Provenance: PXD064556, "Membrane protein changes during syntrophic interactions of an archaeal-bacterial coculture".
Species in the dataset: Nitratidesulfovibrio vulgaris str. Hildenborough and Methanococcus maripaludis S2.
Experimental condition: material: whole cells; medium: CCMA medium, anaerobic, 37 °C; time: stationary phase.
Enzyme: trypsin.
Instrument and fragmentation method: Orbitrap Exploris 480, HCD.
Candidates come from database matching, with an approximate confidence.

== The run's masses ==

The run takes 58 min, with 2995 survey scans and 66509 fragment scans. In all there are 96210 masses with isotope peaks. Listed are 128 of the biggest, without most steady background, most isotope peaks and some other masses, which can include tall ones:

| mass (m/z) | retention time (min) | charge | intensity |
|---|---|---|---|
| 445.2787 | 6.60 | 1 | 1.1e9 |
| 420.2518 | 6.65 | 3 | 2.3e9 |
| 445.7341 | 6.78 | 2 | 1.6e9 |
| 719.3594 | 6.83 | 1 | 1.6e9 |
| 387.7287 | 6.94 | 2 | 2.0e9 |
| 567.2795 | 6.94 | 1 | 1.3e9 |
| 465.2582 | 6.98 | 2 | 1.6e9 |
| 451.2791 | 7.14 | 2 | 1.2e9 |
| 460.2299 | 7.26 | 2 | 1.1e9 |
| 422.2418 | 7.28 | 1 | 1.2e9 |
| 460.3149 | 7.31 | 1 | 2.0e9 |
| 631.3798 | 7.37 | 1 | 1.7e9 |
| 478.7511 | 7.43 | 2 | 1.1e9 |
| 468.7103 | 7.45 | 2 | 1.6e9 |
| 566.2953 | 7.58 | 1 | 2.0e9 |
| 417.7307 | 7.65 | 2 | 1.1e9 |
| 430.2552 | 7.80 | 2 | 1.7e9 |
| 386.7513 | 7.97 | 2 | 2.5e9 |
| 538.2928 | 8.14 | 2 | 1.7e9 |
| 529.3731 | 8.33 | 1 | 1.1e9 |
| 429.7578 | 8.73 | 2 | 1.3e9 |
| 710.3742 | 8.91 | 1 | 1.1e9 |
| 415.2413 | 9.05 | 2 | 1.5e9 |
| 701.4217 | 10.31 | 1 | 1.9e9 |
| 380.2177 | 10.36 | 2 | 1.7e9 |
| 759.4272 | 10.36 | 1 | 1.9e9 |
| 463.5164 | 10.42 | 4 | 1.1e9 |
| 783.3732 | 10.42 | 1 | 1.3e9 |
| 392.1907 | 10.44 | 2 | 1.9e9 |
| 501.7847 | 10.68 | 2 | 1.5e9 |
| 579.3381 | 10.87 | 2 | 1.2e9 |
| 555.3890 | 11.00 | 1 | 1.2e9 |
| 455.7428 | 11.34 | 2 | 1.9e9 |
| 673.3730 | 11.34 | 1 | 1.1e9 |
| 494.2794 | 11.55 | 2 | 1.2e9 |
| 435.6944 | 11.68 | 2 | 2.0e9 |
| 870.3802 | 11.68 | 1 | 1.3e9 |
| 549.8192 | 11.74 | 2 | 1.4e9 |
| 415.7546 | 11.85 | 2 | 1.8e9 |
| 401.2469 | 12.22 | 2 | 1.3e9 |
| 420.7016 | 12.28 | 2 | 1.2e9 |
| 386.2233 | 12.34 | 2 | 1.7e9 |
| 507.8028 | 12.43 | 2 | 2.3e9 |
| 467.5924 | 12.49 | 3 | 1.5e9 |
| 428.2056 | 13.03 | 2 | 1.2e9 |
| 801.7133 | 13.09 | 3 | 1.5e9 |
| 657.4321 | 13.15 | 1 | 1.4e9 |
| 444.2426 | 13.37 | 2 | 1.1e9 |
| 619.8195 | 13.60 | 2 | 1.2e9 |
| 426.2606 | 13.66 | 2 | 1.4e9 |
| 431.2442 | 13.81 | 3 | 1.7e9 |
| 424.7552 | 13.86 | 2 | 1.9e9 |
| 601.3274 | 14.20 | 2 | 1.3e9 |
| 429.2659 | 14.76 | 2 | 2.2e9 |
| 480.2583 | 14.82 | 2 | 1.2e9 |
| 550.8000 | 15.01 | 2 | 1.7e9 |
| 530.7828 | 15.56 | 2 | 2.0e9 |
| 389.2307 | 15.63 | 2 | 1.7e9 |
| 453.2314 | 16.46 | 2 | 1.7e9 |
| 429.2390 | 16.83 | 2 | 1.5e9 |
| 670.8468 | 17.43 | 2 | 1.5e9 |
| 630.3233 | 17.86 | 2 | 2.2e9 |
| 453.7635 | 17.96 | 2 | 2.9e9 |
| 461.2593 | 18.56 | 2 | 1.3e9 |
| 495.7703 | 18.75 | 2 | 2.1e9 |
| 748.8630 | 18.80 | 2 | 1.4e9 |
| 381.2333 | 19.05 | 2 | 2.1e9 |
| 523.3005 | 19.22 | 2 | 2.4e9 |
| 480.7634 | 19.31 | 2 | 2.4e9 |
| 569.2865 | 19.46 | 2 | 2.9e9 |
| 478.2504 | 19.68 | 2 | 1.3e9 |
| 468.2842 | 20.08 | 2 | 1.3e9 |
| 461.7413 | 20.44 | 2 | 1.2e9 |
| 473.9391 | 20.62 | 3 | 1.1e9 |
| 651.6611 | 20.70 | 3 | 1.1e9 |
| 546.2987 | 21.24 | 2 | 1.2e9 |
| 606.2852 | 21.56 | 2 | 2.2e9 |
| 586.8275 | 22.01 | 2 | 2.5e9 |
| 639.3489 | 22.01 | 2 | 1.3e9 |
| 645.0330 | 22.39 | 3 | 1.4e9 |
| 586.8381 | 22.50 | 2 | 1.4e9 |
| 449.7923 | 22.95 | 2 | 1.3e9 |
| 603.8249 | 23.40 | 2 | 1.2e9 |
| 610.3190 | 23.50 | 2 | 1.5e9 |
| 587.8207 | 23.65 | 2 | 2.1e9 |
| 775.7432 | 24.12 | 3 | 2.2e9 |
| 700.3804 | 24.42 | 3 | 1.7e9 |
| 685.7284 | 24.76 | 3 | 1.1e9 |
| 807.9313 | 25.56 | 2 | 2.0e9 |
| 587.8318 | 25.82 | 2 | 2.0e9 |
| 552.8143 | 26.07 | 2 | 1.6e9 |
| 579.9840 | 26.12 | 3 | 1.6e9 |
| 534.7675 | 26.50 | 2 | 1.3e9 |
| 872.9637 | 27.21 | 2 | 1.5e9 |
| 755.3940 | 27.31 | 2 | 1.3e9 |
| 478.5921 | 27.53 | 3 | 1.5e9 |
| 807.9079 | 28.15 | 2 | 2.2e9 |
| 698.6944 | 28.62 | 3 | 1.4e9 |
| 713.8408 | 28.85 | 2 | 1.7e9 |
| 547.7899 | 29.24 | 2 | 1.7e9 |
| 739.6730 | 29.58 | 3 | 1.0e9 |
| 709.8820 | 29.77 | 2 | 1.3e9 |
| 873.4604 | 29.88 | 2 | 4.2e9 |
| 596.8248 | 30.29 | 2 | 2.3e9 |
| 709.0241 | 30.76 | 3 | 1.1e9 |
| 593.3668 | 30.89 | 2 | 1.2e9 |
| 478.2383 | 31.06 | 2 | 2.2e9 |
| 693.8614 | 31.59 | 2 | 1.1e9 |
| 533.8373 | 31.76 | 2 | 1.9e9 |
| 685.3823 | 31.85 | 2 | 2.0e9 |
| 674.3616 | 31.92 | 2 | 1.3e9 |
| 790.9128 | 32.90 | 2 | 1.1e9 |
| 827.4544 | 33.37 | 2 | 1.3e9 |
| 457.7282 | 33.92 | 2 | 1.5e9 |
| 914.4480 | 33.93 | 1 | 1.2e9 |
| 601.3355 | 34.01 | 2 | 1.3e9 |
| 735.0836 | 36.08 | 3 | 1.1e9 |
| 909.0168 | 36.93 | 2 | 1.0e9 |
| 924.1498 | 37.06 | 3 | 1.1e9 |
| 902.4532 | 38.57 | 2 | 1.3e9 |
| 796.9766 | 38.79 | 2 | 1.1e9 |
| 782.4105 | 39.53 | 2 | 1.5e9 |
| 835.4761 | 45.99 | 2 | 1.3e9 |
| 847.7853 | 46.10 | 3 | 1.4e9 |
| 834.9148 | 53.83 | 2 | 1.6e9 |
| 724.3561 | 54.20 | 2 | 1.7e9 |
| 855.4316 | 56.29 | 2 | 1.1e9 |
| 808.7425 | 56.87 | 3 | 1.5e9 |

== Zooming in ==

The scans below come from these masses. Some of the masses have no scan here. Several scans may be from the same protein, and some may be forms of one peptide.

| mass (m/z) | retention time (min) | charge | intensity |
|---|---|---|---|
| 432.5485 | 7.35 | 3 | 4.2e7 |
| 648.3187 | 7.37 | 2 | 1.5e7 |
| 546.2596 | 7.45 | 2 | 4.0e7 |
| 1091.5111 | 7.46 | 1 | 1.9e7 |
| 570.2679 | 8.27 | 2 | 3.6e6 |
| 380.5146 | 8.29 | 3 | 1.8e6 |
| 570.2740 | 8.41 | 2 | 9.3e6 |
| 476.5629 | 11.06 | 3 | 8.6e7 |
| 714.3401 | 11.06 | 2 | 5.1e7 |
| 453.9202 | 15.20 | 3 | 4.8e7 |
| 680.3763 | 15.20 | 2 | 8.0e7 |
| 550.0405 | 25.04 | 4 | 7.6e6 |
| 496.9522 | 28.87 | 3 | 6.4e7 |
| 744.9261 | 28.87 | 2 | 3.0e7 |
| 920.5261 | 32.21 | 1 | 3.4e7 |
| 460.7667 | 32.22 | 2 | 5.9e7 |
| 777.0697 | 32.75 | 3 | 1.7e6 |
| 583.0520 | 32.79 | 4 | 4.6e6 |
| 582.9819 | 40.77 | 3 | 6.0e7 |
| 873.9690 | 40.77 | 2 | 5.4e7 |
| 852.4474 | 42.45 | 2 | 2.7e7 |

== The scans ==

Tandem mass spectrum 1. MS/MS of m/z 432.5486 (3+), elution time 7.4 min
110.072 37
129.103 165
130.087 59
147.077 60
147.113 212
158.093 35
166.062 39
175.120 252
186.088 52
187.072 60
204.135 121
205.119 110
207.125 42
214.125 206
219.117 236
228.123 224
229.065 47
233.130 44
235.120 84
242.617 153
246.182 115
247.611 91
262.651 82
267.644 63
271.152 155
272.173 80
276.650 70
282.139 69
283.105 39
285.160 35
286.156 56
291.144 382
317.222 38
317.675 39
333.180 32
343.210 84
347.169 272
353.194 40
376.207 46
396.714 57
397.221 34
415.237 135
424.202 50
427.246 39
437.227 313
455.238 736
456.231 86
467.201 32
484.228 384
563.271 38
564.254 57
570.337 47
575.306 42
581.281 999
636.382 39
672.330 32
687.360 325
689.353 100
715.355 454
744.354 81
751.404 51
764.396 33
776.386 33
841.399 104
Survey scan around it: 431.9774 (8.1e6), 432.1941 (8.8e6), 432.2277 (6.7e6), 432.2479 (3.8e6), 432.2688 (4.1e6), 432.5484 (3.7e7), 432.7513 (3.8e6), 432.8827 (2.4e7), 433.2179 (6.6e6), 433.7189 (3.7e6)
Labelled peaks:
175.120: y1
347.169: y3
484.228: y4
242.617: y4++
581.281: y5
291.144: y5++
841.399: y7
271.152: b2
455.238: b4
228.123: b4++
276.650: b5++
715.355: b6
158.093: y1-NH3
467.201: y4-NH3
563.271: y5-H2O
564.254: y5-NH3
282.139: y5-H2O++
437.227: b4-H2O
219.117: b4-H2O++
267.644: b5-H2O++
427.246: a4
687.360: a6
207.125: PH-CO internal
235.120: PH internal
110.072: H immonium
Peptide: RNPSPYPHGDR (prob. 99%)
Protein: pyruvate carboxylase (Dvul_1328, A0A0H3A7S6, Nitratidesulfovibrio vulgaris)
Another precursor seems to contribute: SSNEIEGK (2+, m/z 432.21): y1 147.113, y2 204.135, y3 333.180, y5 575.306, y6 689.353, y7 776.386

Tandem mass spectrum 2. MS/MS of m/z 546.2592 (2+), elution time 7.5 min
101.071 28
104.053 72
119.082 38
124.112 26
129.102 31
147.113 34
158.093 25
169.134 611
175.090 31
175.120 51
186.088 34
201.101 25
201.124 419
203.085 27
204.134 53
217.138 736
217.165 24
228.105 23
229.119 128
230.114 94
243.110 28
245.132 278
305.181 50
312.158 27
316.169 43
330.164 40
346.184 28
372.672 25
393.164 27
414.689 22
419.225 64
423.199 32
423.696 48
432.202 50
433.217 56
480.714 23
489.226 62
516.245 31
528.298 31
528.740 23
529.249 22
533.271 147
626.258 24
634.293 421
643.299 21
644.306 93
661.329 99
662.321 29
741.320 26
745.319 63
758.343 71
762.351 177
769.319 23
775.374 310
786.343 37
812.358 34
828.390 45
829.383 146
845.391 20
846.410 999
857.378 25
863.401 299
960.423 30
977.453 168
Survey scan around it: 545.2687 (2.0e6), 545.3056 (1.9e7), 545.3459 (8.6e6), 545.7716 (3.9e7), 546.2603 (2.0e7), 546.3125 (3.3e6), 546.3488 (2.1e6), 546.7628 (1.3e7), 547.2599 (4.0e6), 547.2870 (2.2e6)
Labelled peaks:
175.120: y1
346.184: y3
433.217: y4
634.293: y6
762.351: y7
863.401: y8
432.202: y8++
229.119: b2
330.164: b3
158.093: y1-NH3
529.249: y5-H2O
745.319: y7-NH3
372.672: y7-H2O++
845.391: y8-H2O
423.199: y8-H2O++
312.158: b3-H2O
201.124: a2
101.071: Q immonium
Peptide: DITQSNSGNR (prob. 99%)
Protein: pyruvate carboxylase (Dvul_1328, A0A0H3A7S6, Nitratidesulfovibrio vulgaris)

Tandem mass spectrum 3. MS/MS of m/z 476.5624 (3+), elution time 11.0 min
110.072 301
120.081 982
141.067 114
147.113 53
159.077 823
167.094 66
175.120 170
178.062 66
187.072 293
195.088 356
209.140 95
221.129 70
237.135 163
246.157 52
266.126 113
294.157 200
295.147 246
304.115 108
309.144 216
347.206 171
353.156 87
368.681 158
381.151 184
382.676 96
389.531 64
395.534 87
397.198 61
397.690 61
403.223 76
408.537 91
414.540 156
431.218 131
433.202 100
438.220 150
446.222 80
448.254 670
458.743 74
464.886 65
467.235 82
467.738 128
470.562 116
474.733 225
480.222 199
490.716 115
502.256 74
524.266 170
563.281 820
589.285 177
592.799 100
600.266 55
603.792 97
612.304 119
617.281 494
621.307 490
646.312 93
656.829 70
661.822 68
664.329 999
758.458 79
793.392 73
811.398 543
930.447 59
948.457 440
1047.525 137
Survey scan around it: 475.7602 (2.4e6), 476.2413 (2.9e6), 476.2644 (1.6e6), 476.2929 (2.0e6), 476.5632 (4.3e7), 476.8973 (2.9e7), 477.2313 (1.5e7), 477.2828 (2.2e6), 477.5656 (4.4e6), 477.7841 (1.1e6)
Labelled peaks:
175.120: y1
246.157: y2
347.206: y3
448.254: y4
563.281: y5
664.329: y6
811.398: y7
948.457: y8
474.733: y8++
1047.525: y9
524.266: y9++
592.799: y10++
395.534: y10+++
621.307: y11++
414.540: y11+++
656.829: y12++
438.220: y12+++
187.072: b2
381.151: b4
480.222: b5
617.281: b6
309.144: b6++
382.676: b7++
433.202: b8++
490.716: b9++
646.312: y6-H2O
793.392: y7-H2O
397.198: y7-H2O++
397.690: y7-NH3++
930.447: y8-H2O
612.304: y11-H2O++
159.077: a2
353.156: a4
589.285: a6
470.562: prec-H2O+++
167.094: GH-CO internal
195.088: GH internal
209.140: HV-CO internal
237.135: HV internal
266.126: AGH internal
294.157: GHV internal
431.218: GHVH internal
110.072: H immonium
120.081: F immonium
Peptide: DAGHVHFTDTTAR (prob. 99%)
Protein: pyruvate carboxylase (Dvul_1328, A0A0H3A7S6, Nitratidesulfovibrio vulgaris)

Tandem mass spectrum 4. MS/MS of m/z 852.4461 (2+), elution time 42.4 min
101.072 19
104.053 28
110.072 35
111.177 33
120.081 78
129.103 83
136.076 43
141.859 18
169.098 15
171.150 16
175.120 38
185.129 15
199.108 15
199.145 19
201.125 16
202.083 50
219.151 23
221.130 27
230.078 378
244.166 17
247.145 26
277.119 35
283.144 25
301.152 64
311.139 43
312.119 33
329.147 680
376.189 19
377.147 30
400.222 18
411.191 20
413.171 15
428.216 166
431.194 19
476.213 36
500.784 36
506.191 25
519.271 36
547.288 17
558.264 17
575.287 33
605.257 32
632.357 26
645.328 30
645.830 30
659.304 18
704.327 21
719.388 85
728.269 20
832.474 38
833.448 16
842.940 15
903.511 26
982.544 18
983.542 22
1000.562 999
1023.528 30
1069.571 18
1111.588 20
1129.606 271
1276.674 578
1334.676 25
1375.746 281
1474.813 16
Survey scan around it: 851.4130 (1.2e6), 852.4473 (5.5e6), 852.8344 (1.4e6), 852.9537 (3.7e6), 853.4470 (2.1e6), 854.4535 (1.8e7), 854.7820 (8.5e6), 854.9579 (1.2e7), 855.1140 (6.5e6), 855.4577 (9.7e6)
Labelled peaks:
175.120: y1
519.271: y4
632.357: y5
719.388: y6
832.474: y7
903.511: y8
1000.562: y9
500.784: y9++
1129.606: y10
1276.674: y11
1375.746: y12
1474.813: y13
230.078: b2
329.147: b3
428.216: b4
575.287: b5
704.327: b6
982.544: y9-H2O
983.542: y9-NH3
1111.588: y10-H2O
311.139: b3-H2O
312.119: b3-NH3
411.191: b4-NH3
558.264: b5-NH3
202.083: a2
301.152: a3
400.222: a4
547.288: a5
169.098: PA internal
171.150: VV-CO internal
185.129: AL internal
199.145: VV internal
201.125: LS internal
219.151: VF-CO internal
247.145: VF internal
277.119: FE internal
376.189: VFE internal
120.081: F immonium
Peptide: NDVVFEPALSLSWAR (prob. 99%)
Protein: pyruvate carboxylase (Dvul_1328, A0A0H3A7S6, Nitratidesulfovibrio vulgaris)

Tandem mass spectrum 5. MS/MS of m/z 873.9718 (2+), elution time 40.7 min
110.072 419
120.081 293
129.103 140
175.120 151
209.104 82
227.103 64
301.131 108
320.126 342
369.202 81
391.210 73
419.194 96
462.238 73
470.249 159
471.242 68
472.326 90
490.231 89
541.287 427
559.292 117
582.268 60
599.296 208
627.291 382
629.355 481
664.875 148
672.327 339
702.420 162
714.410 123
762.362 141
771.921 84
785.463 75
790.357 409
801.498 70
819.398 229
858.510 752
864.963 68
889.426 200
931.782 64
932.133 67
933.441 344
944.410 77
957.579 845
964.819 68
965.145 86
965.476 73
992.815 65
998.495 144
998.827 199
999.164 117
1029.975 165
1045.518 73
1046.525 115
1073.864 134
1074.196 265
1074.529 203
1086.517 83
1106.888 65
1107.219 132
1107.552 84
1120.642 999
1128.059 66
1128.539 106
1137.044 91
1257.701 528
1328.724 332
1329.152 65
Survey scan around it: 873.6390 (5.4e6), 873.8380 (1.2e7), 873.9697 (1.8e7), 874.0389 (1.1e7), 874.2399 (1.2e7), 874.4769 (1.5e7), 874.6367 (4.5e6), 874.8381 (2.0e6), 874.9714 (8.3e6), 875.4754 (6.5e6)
Labelled peaks:
175.120: y1
472.326: y4
702.420: y6
858.510: y8
957.579: y9
1120.642: y10
1257.701: y11
629.355: y11++
664.875: y12++
714.410: y13++
771.921: y14++
320.126: b3
419.194: b4
490.231: b5
627.291: b6
790.357: b7
889.426: b8
1045.518: b10
462.238: a5
599.296: a6
762.362: a7
864.963: prec-H2O++
209.104: AH internal
301.131: HY internal
471.242: VAHY internal
110.072: H immonium
120.081: F immonium
Peptide: GFDVAHYVGVTEAILR (prob. 99%)
Protein: pyruvate carboxylase (Dvul_1328, A0A0H3A7S6, Nitratidesulfovibrio vulgaris)
Another precursor seems to contribute: KGEMIILVDDEDRENEGDLTIAAQHVTPEVINFMATHGR (5+, m/z 873.64): y3 369.202, y4 470.249, y5 541.287, b5 559.292, y6 672.327, b7 785.463, y7 819.398, y8 933.441, y9 1046.525

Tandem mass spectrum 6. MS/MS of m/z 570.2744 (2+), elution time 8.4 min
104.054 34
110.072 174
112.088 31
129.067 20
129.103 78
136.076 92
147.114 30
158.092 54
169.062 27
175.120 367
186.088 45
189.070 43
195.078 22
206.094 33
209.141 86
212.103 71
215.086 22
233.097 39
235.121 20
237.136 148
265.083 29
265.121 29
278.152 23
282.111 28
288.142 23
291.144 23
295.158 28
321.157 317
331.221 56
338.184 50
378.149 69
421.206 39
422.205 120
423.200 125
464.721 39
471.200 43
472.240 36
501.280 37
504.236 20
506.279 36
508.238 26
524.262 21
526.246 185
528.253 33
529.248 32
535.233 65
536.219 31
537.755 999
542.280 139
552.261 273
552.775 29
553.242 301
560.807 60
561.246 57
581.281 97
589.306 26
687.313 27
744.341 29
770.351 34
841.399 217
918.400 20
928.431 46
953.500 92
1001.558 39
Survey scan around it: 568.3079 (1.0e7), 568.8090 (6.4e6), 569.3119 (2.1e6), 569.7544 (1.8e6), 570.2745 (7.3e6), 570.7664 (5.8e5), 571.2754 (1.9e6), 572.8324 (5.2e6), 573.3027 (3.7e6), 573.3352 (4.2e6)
Compared with scan 1, the neutral mass is about 156.09 Da lighter. The peaks in common include scan 1's y1, y5, y5++ and y7.
Labelled peaks:
175.120: y1
581.281: y5
291.144: y5++
744.341: y6
841.399: y7
421.206: y7++
928.431: y8
464.721: y8++
212.103: b2
158.092: y1-NH3
504.236: y9-H2O++
195.078: b2-NH3
282.111: b3-NH3
552.261: PYPHG internal
110.072: H immonium
112.088: R-NH3 immonium
136.076: Y immonium
Peptide: NPSPYPHGDR (prob. 90%)
Protein: pyruvate carboxylase (Dvul_1328, A0A0H3A7S6, Nitratidesulfovibrio vulgaris)

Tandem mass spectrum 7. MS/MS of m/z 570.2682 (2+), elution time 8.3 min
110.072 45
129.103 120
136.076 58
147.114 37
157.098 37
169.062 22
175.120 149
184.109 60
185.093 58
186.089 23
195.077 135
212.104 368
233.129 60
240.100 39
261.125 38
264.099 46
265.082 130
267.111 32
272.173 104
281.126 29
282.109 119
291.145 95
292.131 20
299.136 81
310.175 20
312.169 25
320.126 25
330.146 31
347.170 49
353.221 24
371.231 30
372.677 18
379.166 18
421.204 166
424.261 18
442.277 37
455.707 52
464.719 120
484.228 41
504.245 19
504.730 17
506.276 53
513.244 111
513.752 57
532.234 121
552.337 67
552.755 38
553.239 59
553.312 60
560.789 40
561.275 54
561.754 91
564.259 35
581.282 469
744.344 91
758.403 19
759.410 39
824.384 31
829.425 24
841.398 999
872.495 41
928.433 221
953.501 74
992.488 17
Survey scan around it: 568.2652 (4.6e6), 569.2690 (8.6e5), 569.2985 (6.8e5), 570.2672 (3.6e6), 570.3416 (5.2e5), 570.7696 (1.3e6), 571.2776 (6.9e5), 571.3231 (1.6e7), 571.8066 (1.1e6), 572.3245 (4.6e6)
The same precursor as scan 6 and at about the same time. Recurring here: that scan's y1, y5, y5++, y6, y7, y7++, y8 and y8++.
Labelled peaks:
175.120: y1
347.170: y3
484.228: y4
581.282: y5
291.145: y5++
744.344: y6
372.677: y6++
841.398: y7
421.204: y7++
928.433: y8
464.719: y8++
513.244: y9++
212.104: b2
299.136: b3
330.146: y3-NH3
564.259: y5-NH3
504.245: y9-H2O++
504.730: y9-NH3++
195.077: b2-NH3
281.126: b3-H2O
282.109: b3-NH3
379.166: b4-NH3
184.109: a2
561.754: prec-NH3++
157.098: PS-CO internal
185.093: PS internal
233.129: PY-CO internal
261.125: PY internal
110.072: H immonium
136.076: Y immonium
Peptide: NPSPYPHGDR (prob. 99%)
Protein: pyruvate carboxylase (Dvul_1328, A0A0H3A7S6, Nitratidesulfovibrio vulgaris)

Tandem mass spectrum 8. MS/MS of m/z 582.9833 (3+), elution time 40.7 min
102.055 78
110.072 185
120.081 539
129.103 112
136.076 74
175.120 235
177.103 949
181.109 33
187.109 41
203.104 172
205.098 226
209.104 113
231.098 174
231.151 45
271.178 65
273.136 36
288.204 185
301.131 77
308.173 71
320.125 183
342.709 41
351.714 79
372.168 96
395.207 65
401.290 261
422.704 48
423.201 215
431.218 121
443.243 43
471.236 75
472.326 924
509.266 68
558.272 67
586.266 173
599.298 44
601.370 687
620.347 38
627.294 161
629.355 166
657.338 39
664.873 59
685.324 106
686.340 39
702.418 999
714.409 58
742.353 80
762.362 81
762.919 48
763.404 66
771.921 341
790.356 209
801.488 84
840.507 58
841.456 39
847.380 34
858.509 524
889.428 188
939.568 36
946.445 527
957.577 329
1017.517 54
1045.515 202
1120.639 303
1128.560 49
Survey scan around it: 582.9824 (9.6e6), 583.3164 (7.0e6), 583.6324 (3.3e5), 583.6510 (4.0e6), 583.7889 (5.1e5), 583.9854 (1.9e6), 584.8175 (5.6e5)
Same neutral mass as scan 5, in a different charge state and at about the same time. Recurring here: scan 5's y6, y8, y9, y10, y11++, y12++, y13++ and y14++.
Labelled peaks:
175.120: y1
288.204: y2
401.290: y3
472.326: y4
601.370: y5
702.418: y6
351.714: y6++
801.488: y7
858.509: y8
957.577: y9
1120.639: y10
629.355: y11++
664.873: y12++
714.409: y13++
771.921: y14++
205.098: b2
320.125: b3
627.294: b6
790.356: b7
889.428: b8
946.445: b9
1045.515: b10
271.178: y2-NH3
342.709: y6-H2O++
939.568: y9-H2O
620.347: y11-H2O++
762.919: y14-H2O++
763.404: y14-NH3++
1128.560: b11-H2O
177.103: a2
599.298: a6
762.362: a7
1017.517: a10
181.109: AH-CO internal
203.104: TE-CO internal
209.104: AH internal
231.098: TE internal
273.136: HY-CO internal
301.131: HY internal
308.173: VAH internal
372.168: AHY internal
423.201: DVAH internal
471.236: VAHY internal
102.055: E immonium
110.072: H immonium
120.081: F immonium
136.076: Y immonium
Peptide: GFDVAHYVGVTEAILR (prob. 99%)
Protein: pyruvate carboxylase (Dvul_1328, A0A0H3A7S6, Nitratidesulfovibrio vulgaris)

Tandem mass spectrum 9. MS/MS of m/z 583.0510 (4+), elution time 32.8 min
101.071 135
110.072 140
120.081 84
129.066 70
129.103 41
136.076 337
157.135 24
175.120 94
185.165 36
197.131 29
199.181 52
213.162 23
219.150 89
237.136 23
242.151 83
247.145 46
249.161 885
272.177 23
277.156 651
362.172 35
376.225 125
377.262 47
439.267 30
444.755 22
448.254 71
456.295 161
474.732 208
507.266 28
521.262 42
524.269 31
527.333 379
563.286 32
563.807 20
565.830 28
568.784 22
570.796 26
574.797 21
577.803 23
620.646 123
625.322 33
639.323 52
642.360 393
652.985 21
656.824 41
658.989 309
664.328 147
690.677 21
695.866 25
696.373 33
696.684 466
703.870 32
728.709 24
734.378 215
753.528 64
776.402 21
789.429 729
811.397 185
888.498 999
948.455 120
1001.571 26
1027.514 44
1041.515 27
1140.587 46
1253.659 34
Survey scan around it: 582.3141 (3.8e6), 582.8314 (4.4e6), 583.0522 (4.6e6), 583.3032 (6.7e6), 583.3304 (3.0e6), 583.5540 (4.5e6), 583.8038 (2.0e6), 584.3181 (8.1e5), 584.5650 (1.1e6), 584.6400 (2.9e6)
Against scan 3, the neutral mass is about 901.51 Da heavier. Recurring here: that scan's y4, y5, y6, y7, y8, y8++, y9++ and y12++.
Labelled peaks:
175.120: y1
448.254: y4
563.286: y5
664.328: y6
811.397: y7
948.455: y8
474.732: y8++
524.269: y9++
656.824: y12++
620.646: y16+++
658.989: y17+++
696.684: y18+++
734.378: y19+++
129.066: b2
242.151: b3
101.071: a2
521.262: HVHF internal
110.072: H immonium
120.081: F immonium
136.076: Y immonium
Peptide: GALLDYLRDAGHVHFTDTTAR (prob. 99%)
Protein: pyruvate carboxylase (Dvul_1328, A0A0H3A7S6, Nitratidesulfovibrio vulgaris)
Another precursor seems to contribute: YIVFDAPALR (2+, m/z 582.83): b2 277.156, b3 376.225, y4 456.295, y5 527.333, y6 642.360, y7 789.429, y8 888.498

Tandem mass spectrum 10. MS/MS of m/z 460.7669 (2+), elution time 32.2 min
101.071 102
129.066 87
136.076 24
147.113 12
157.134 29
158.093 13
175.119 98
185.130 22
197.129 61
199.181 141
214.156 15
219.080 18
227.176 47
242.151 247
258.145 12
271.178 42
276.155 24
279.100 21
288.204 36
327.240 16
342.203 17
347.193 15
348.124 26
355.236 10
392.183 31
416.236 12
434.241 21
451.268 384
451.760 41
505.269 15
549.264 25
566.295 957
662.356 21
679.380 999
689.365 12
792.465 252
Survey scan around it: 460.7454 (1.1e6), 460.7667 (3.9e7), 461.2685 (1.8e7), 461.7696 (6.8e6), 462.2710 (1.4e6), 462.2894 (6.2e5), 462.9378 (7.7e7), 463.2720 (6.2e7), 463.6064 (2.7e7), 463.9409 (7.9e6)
Compared with scan 9, this peptide measures about 1408.66 Da lighter. Shared peaks include scan 9's b2, b3 and y1.
Labelled peaks:
175.119: y1
288.204: y2
451.268: y3
566.295: y4
679.380: y5
792.465: y6
129.066: b2
242.151: b3
355.236: b4
158.093: y1-NH3
271.178: y2-NH3
434.241: y3-NH3
549.264: y4-NH3
662.356: y5-NH3
101.071: a2
214.156: a3
327.240: a4
451.760: prec-H2O++
157.134: AL-CO internal
185.130: AL internal
199.181: LL-CO internal
227.176: LL internal
279.100: DY internal
342.203: LLD internal
392.183: LDY internal
505.269: LLDY internal
136.076: Y immonium
Peptide: GALLDYLR (prob. 99%)
Protein: pyruvate carboxylase (Dvul_1328, A0A0H3A7S6, Nitratidesulfovibrio vulgaris)

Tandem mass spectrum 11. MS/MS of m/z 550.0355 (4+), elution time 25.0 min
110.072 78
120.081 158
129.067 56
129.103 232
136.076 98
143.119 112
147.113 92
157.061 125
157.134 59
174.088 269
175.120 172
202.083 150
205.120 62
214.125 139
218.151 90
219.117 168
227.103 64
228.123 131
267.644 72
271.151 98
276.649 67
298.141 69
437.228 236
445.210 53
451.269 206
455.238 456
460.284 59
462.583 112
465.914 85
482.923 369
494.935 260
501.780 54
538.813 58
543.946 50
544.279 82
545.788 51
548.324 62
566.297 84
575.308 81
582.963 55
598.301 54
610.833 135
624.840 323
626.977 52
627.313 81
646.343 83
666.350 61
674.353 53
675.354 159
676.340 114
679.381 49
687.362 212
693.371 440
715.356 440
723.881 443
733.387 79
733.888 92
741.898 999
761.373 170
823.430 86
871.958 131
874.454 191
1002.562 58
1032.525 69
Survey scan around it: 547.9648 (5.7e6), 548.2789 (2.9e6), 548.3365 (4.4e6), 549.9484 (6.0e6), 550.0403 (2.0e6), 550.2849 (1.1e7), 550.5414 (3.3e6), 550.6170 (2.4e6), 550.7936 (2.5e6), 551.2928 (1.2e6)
Relative to scan 1, this peptide measures about 901.49 Da heavier. Recurring here: scan 1's b2, b4, b4++, b5++, b6 and y1. Moved by the same mass, divided by the ion's charge: that scan's y4++ to 693.371 (y12++ here), y5++ to 741.898 (y13++ here).
Labelled peaks:
175.120: y1
451.269: y3
566.297: y4
679.381: y5
538.813: y9++
624.840: y11++
693.371: y12++
462.583: y12+++
741.898: y13++
494.935: y13+++
823.430: y14++
871.958: y15++
271.151: b2
455.238: b4
228.123: b4++
276.649: b5++
715.356: b6
582.963: b16+++
733.387: y13-NH3++
437.228: b4-H2O
219.117: b4-H2O++
267.644: b5-H2O++
687.362: a6
545.788: prec-NH3++++
129.067: GA internal
445.210: PSPY internal
110.072: H immonium
136.076: Y immonium
733.888: y13-NH3++ 13C
Peptide: RNPSPYPHGDRGALLDYLR (prob. 90%)
Protein: pyruvate carboxylase (Dvul_1328, A0A0H3A7S6, Nitratidesulfovibrio vulgaris)

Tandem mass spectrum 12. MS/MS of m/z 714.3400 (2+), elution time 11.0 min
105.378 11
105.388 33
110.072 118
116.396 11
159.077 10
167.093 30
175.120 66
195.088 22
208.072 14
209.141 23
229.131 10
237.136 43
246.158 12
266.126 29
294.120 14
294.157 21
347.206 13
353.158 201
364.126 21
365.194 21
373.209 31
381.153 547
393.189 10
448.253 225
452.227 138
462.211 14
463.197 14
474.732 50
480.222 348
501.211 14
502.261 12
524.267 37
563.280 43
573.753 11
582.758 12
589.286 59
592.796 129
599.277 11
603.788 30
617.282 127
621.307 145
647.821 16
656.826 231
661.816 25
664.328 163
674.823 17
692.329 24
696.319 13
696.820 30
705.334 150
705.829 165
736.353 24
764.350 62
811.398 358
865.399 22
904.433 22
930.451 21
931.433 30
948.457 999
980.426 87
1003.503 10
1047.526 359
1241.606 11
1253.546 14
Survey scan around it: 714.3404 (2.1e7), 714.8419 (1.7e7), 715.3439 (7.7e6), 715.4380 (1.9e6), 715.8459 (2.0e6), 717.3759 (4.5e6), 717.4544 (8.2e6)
The same neutral mass as scan 3, at another charge and at about the same time. The peaks in common include that scan's y7, y8, y8++, y9, y9++, y10++, y11++ and y12++.
Labelled peaks:
175.120: y1
246.158: y2
347.206: y3
448.253: y4
563.280: y5
664.328: y6
811.398: y7
948.457: y8
474.732: y8++
1047.526: y9
524.267: y9++
592.796: y10++
1241.606: y11
621.307: y11++
656.826: y12++
381.153: b4
480.222: b5
617.282: b6
764.350: b7
865.399: b8
980.426: b9
229.131: y2-NH3
930.451: y8-H2O
931.433: y8-NH3
647.821: y12-H2O++
462.211: b5-H2O
599.277: b6-H2O
582.758: b11-H2O++
159.077: a2
353.158: a4
452.227: a5
589.286: a6
736.353: a7
705.334: prec-H2O++
705.829: prec-NH3++
167.093: GH-CO internal
195.088: GH internal
209.141: HV-CO internal
237.136: HV internal
266.126: AGH internal
294.157: GHV internal
365.194: AGHV internal
501.211: HFTD internal
110.072: H immonium
Peptide: DAGHVHFTDTTAR (prob. 99%)
Protein: pyruvate carboxylase (Dvul_1328, A0A0H3A7S6, Nitratidesulfovibrio vulgaris)

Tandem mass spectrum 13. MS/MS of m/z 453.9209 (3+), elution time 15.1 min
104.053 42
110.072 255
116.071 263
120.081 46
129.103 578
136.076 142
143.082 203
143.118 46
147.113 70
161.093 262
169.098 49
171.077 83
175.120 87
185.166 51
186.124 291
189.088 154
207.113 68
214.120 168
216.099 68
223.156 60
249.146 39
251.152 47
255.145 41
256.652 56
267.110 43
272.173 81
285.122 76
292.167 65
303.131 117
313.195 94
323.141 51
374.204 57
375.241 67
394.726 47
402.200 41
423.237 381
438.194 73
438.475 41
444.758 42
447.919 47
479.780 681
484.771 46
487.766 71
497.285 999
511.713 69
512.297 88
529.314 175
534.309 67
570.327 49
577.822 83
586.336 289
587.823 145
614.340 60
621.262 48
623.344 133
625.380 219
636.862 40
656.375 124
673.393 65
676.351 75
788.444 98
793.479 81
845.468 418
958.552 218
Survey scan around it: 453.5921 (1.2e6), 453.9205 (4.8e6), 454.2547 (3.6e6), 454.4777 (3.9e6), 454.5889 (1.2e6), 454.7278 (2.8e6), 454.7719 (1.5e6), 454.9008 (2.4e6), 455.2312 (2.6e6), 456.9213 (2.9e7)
Labelled peaks:
175.120: y1
272.173: y2
497.285: y4
249.146: y4++
625.380: y5
313.195: y5++
788.444: y6
394.726: y6++
845.468: y7
423.237: y7++
958.552: y8
479.780: y8++
529.314: y9++
586.336: y10++
636.862: y11++
189.088: b2
303.131: b3
402.200: b4
255.145: y2-NH3
577.822: y10-NH3++
171.077: b2-H2O
285.122: b3-H2O
161.093: a2
374.204: a4
447.919: prec-H2O+++
186.124: NV-CO internal
214.120: NV internal
216.099: TN internal
292.167: YK internal
136.076: Y immonium
Peptide: STNVLGYKPQPR (prob. 99%)
Protein: pyruvate carboxylase (Dvul_1328, A0A0H3A7S6, Nitratidesulfovibrio vulgaris)

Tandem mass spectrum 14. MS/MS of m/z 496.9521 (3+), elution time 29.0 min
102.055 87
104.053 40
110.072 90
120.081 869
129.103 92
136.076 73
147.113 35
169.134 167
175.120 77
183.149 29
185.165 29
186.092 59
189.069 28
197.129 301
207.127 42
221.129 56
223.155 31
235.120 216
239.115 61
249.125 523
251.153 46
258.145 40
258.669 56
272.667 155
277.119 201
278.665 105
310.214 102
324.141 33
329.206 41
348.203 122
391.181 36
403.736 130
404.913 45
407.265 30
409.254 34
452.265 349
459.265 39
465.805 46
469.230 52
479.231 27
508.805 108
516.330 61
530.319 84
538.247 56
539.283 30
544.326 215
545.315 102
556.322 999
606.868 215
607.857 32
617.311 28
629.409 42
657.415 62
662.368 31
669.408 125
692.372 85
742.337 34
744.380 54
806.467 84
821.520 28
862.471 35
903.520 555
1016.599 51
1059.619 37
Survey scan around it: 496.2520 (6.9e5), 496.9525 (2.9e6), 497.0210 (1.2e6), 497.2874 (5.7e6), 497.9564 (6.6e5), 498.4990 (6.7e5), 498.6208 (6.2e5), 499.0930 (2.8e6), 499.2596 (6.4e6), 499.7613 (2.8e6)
Labelled peaks:
175.120: y1
459.265: y4
556.322: y5
278.665: y5++
669.408: y6
806.467: y7
403.736: y7++
903.520: y8
452.265: y8++
1016.599: y9
508.805: y9++
606.868: y11++
404.913: y11+++
277.119: b2
249.125: a2
169.134: PV-CO internal
197.129: PV internal
207.127: PH-CO internal
223.155: HI-CO internal
235.120: PH internal
251.153: HI internal
310.214: PVL internal
348.203: LPH internal
407.265: PVLP internal
544.326: PVLPH internal
657.415: PVLPHI internal
102.055: E immonium
110.072: H immonium
120.081: F immonium
Peptide: FEPVLPHIPGQVR (prob. 99%)
Protein: pyruvate carboxylase (Dvul_1328, A0A0H3A7S6, Nitratidesulfovibrio vulgaris)

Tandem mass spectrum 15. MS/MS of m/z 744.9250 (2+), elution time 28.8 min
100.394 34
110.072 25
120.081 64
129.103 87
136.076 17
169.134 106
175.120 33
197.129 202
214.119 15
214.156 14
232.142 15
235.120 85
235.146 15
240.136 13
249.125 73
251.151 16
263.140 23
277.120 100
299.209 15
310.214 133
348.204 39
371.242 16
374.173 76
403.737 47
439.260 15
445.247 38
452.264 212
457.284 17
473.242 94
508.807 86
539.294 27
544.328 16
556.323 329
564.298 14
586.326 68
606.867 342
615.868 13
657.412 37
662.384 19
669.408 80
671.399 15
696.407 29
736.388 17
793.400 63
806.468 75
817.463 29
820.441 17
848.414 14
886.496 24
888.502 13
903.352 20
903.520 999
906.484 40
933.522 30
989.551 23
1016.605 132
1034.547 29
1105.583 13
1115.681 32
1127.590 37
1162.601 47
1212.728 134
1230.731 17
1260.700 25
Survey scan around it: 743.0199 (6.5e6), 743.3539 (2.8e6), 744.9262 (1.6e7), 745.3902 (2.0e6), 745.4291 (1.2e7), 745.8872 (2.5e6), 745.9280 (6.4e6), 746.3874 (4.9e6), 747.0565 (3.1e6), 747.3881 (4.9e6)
The same neutral mass as scan 14, in a different charge state and at about the same time. The peaks in common include scan 14's y6, y7, y7++, y8, y8++, y9, y9++ and y11++.
Labelled peaks:
175.120: y1
556.323: y5
669.408: y6
806.468: y7
403.737: y7++
903.520: y8
452.264: y8++
1016.605: y9
508.807: y9++
1115.681: y10
1212.728: y11
606.867: y11++
277.120: b2
374.173: b3
473.242: b4
586.326: b5
820.441: b7
933.522: b8
539.294: y5-NH3
886.496: y8-NH3
662.384: y12-H2O++
249.125: a2
445.247: a4
169.134: PV-CO internal
197.129: PV internal
235.120: PH internal
251.151: HI internal
310.214: PVL internal
348.204: LPH internal
439.260: EPVL internal
544.328: PVLPH internal
657.412: PVLPHI internal
110.072: H immonium
120.081: F immonium
Peptide: FEPVLPHIPGQVR (prob. 99%)
Protein: pyruvate carboxylase (Dvul_1328, A0A0H3A7S6, Nitratidesulfovibrio vulgaris)
Another precursor seems to contribute: GVGLGAQLGTQFGAGR (2+, m/z 744.91): b3 214.119, y2 232.142, b8 696.407, y8 793.400, y9 906.484, y10 1034.547, y11 1105.583, y12 1162.601

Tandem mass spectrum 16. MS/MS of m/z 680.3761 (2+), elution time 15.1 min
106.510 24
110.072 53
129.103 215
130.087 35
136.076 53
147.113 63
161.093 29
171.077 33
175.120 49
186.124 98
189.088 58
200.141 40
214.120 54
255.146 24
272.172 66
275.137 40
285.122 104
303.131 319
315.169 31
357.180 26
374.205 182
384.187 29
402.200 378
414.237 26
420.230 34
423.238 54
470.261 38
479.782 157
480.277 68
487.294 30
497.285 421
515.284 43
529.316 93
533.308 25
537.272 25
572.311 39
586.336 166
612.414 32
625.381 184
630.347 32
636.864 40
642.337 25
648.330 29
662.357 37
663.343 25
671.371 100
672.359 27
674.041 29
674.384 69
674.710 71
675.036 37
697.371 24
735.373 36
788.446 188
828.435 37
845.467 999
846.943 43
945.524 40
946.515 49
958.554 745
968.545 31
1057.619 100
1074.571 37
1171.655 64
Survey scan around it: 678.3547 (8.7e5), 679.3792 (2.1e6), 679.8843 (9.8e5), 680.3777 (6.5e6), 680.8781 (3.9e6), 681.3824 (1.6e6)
Same neutral mass as scan 13, in a different charge state and at about the same time. The peaks in common include scan 13's y6, y7, y7++, y8, y8++, y9++, y10++ and y11++.
Labelled peaks:
175.120: y1
272.172: y2
497.285: y4
625.381: y5
788.446: y6
845.467: y7
423.238: y7++
958.554: y8
479.782: y8++
1057.619: y9
529.316: y9++
1171.655: y10
586.336: y10++
636.864: y11++
189.088: b2
303.131: b3
402.200: b4
515.284: b5
572.311: b6
735.373: b7
255.146: y2-NH3
828.435: y7-NH3
171.077: b2-H2O
285.122: b3-H2O
384.187: b4-H2O
161.093: a2
275.137: a3
374.205: a4
487.294: a5
671.371: prec-H2O++
186.124: NV-CO internal
214.120: NV internal
315.169: TNV internal
136.076: Y immonium
Peptide: STNVLGYKPQPR (prob. 99%)
Protein: pyruvate carboxylase (Dvul_1328, A0A0H3A7S6, Nitratidesulfovibrio vulgaris)

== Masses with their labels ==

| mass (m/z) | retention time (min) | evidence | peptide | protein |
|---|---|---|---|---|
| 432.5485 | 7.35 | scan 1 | RNPSPYPHGDR | pyruvate carboxylase (A0A0H3A7S6) |
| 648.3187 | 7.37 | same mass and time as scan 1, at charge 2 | RNPSPYPHGDR | pyruvate carboxylase (A0A0H3A7S6) |
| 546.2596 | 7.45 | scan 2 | DITQSNSGNR | pyruvate carboxylase (A0A0H3A7S6) |
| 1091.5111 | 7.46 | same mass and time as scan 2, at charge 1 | DITQSNSGNR | pyruvate carboxylase (A0A0H3A7S6) |
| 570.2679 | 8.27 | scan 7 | NPSPYPHGDR | pyruvate carboxylase (A0A0H3A7S6) |
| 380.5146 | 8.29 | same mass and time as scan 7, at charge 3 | NPSPYPHGDR | pyruvate carboxylase (A0A0H3A7S6) |
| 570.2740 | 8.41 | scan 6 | NPSPYPHGDR | pyruvate carboxylase (A0A0H3A7S6) |
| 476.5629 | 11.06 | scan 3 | DAGHVHFTDTTAR | pyruvate carboxylase (A0A0H3A7S6) |
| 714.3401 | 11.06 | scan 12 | DAGHVHFTDTTAR | pyruvate carboxylase (A0A0H3A7S6) |
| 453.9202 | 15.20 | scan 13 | STNVLGYKPQPR | pyruvate carboxylase (A0A0H3A7S6) |
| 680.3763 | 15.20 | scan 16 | STNVLGYKPQPR | pyruvate carboxylase (A0A0H3A7S6) |
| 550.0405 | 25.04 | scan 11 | RNPSPYPHGDRGALLDYLR | pyruvate carboxylase (A0A0H3A7S6) |
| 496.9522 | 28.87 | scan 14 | FEPVLPHIPGQVR | pyruvate carboxylase (A0A0H3A7S6) |
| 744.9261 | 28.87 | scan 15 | FEPVLPHIPGQVR | pyruvate carboxylase (A0A0H3A7S6) |
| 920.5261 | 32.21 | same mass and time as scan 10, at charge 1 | GALLDYLR | pyruvate carboxylase (A0A0H3A7S6) |
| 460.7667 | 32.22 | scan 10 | GALLDYLR | pyruvate carboxylase (A0A0H3A7S6) |
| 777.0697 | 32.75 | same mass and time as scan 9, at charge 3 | GALLDYLRDAGHVHFTDTTAR | pyruvate carboxylase (A0A0H3A7S6) |
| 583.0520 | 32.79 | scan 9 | GALLDYLRDAGHVHFTDTTAR | pyruvate carboxylase (A0A0H3A7S6) |
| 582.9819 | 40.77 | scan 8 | GFDVAHYVGVTEAILR | pyruvate carboxylase (A0A0H3A7S6) |
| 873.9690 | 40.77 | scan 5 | GFDVAHYVGVTEAILR | pyruvate carboxylase (A0A0H3A7S6) |
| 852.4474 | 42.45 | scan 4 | NDVVFEPALSLSWAR | pyruvate carboxylase (A0A0H3A7S6) |

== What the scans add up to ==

- Scans 1, 2, 3, 4, 5, 6, 7, 8, 9, 10, 11, 12, 13, 14, 15 and 16: 11 peptides of pyruvate carboxylase (Dvul_1328, A0A0H3A7S6, Nitratidesulfovibrio vulgaris). These scans cover residues 505-559, 621-632 and 672-702 of its 1234 residues.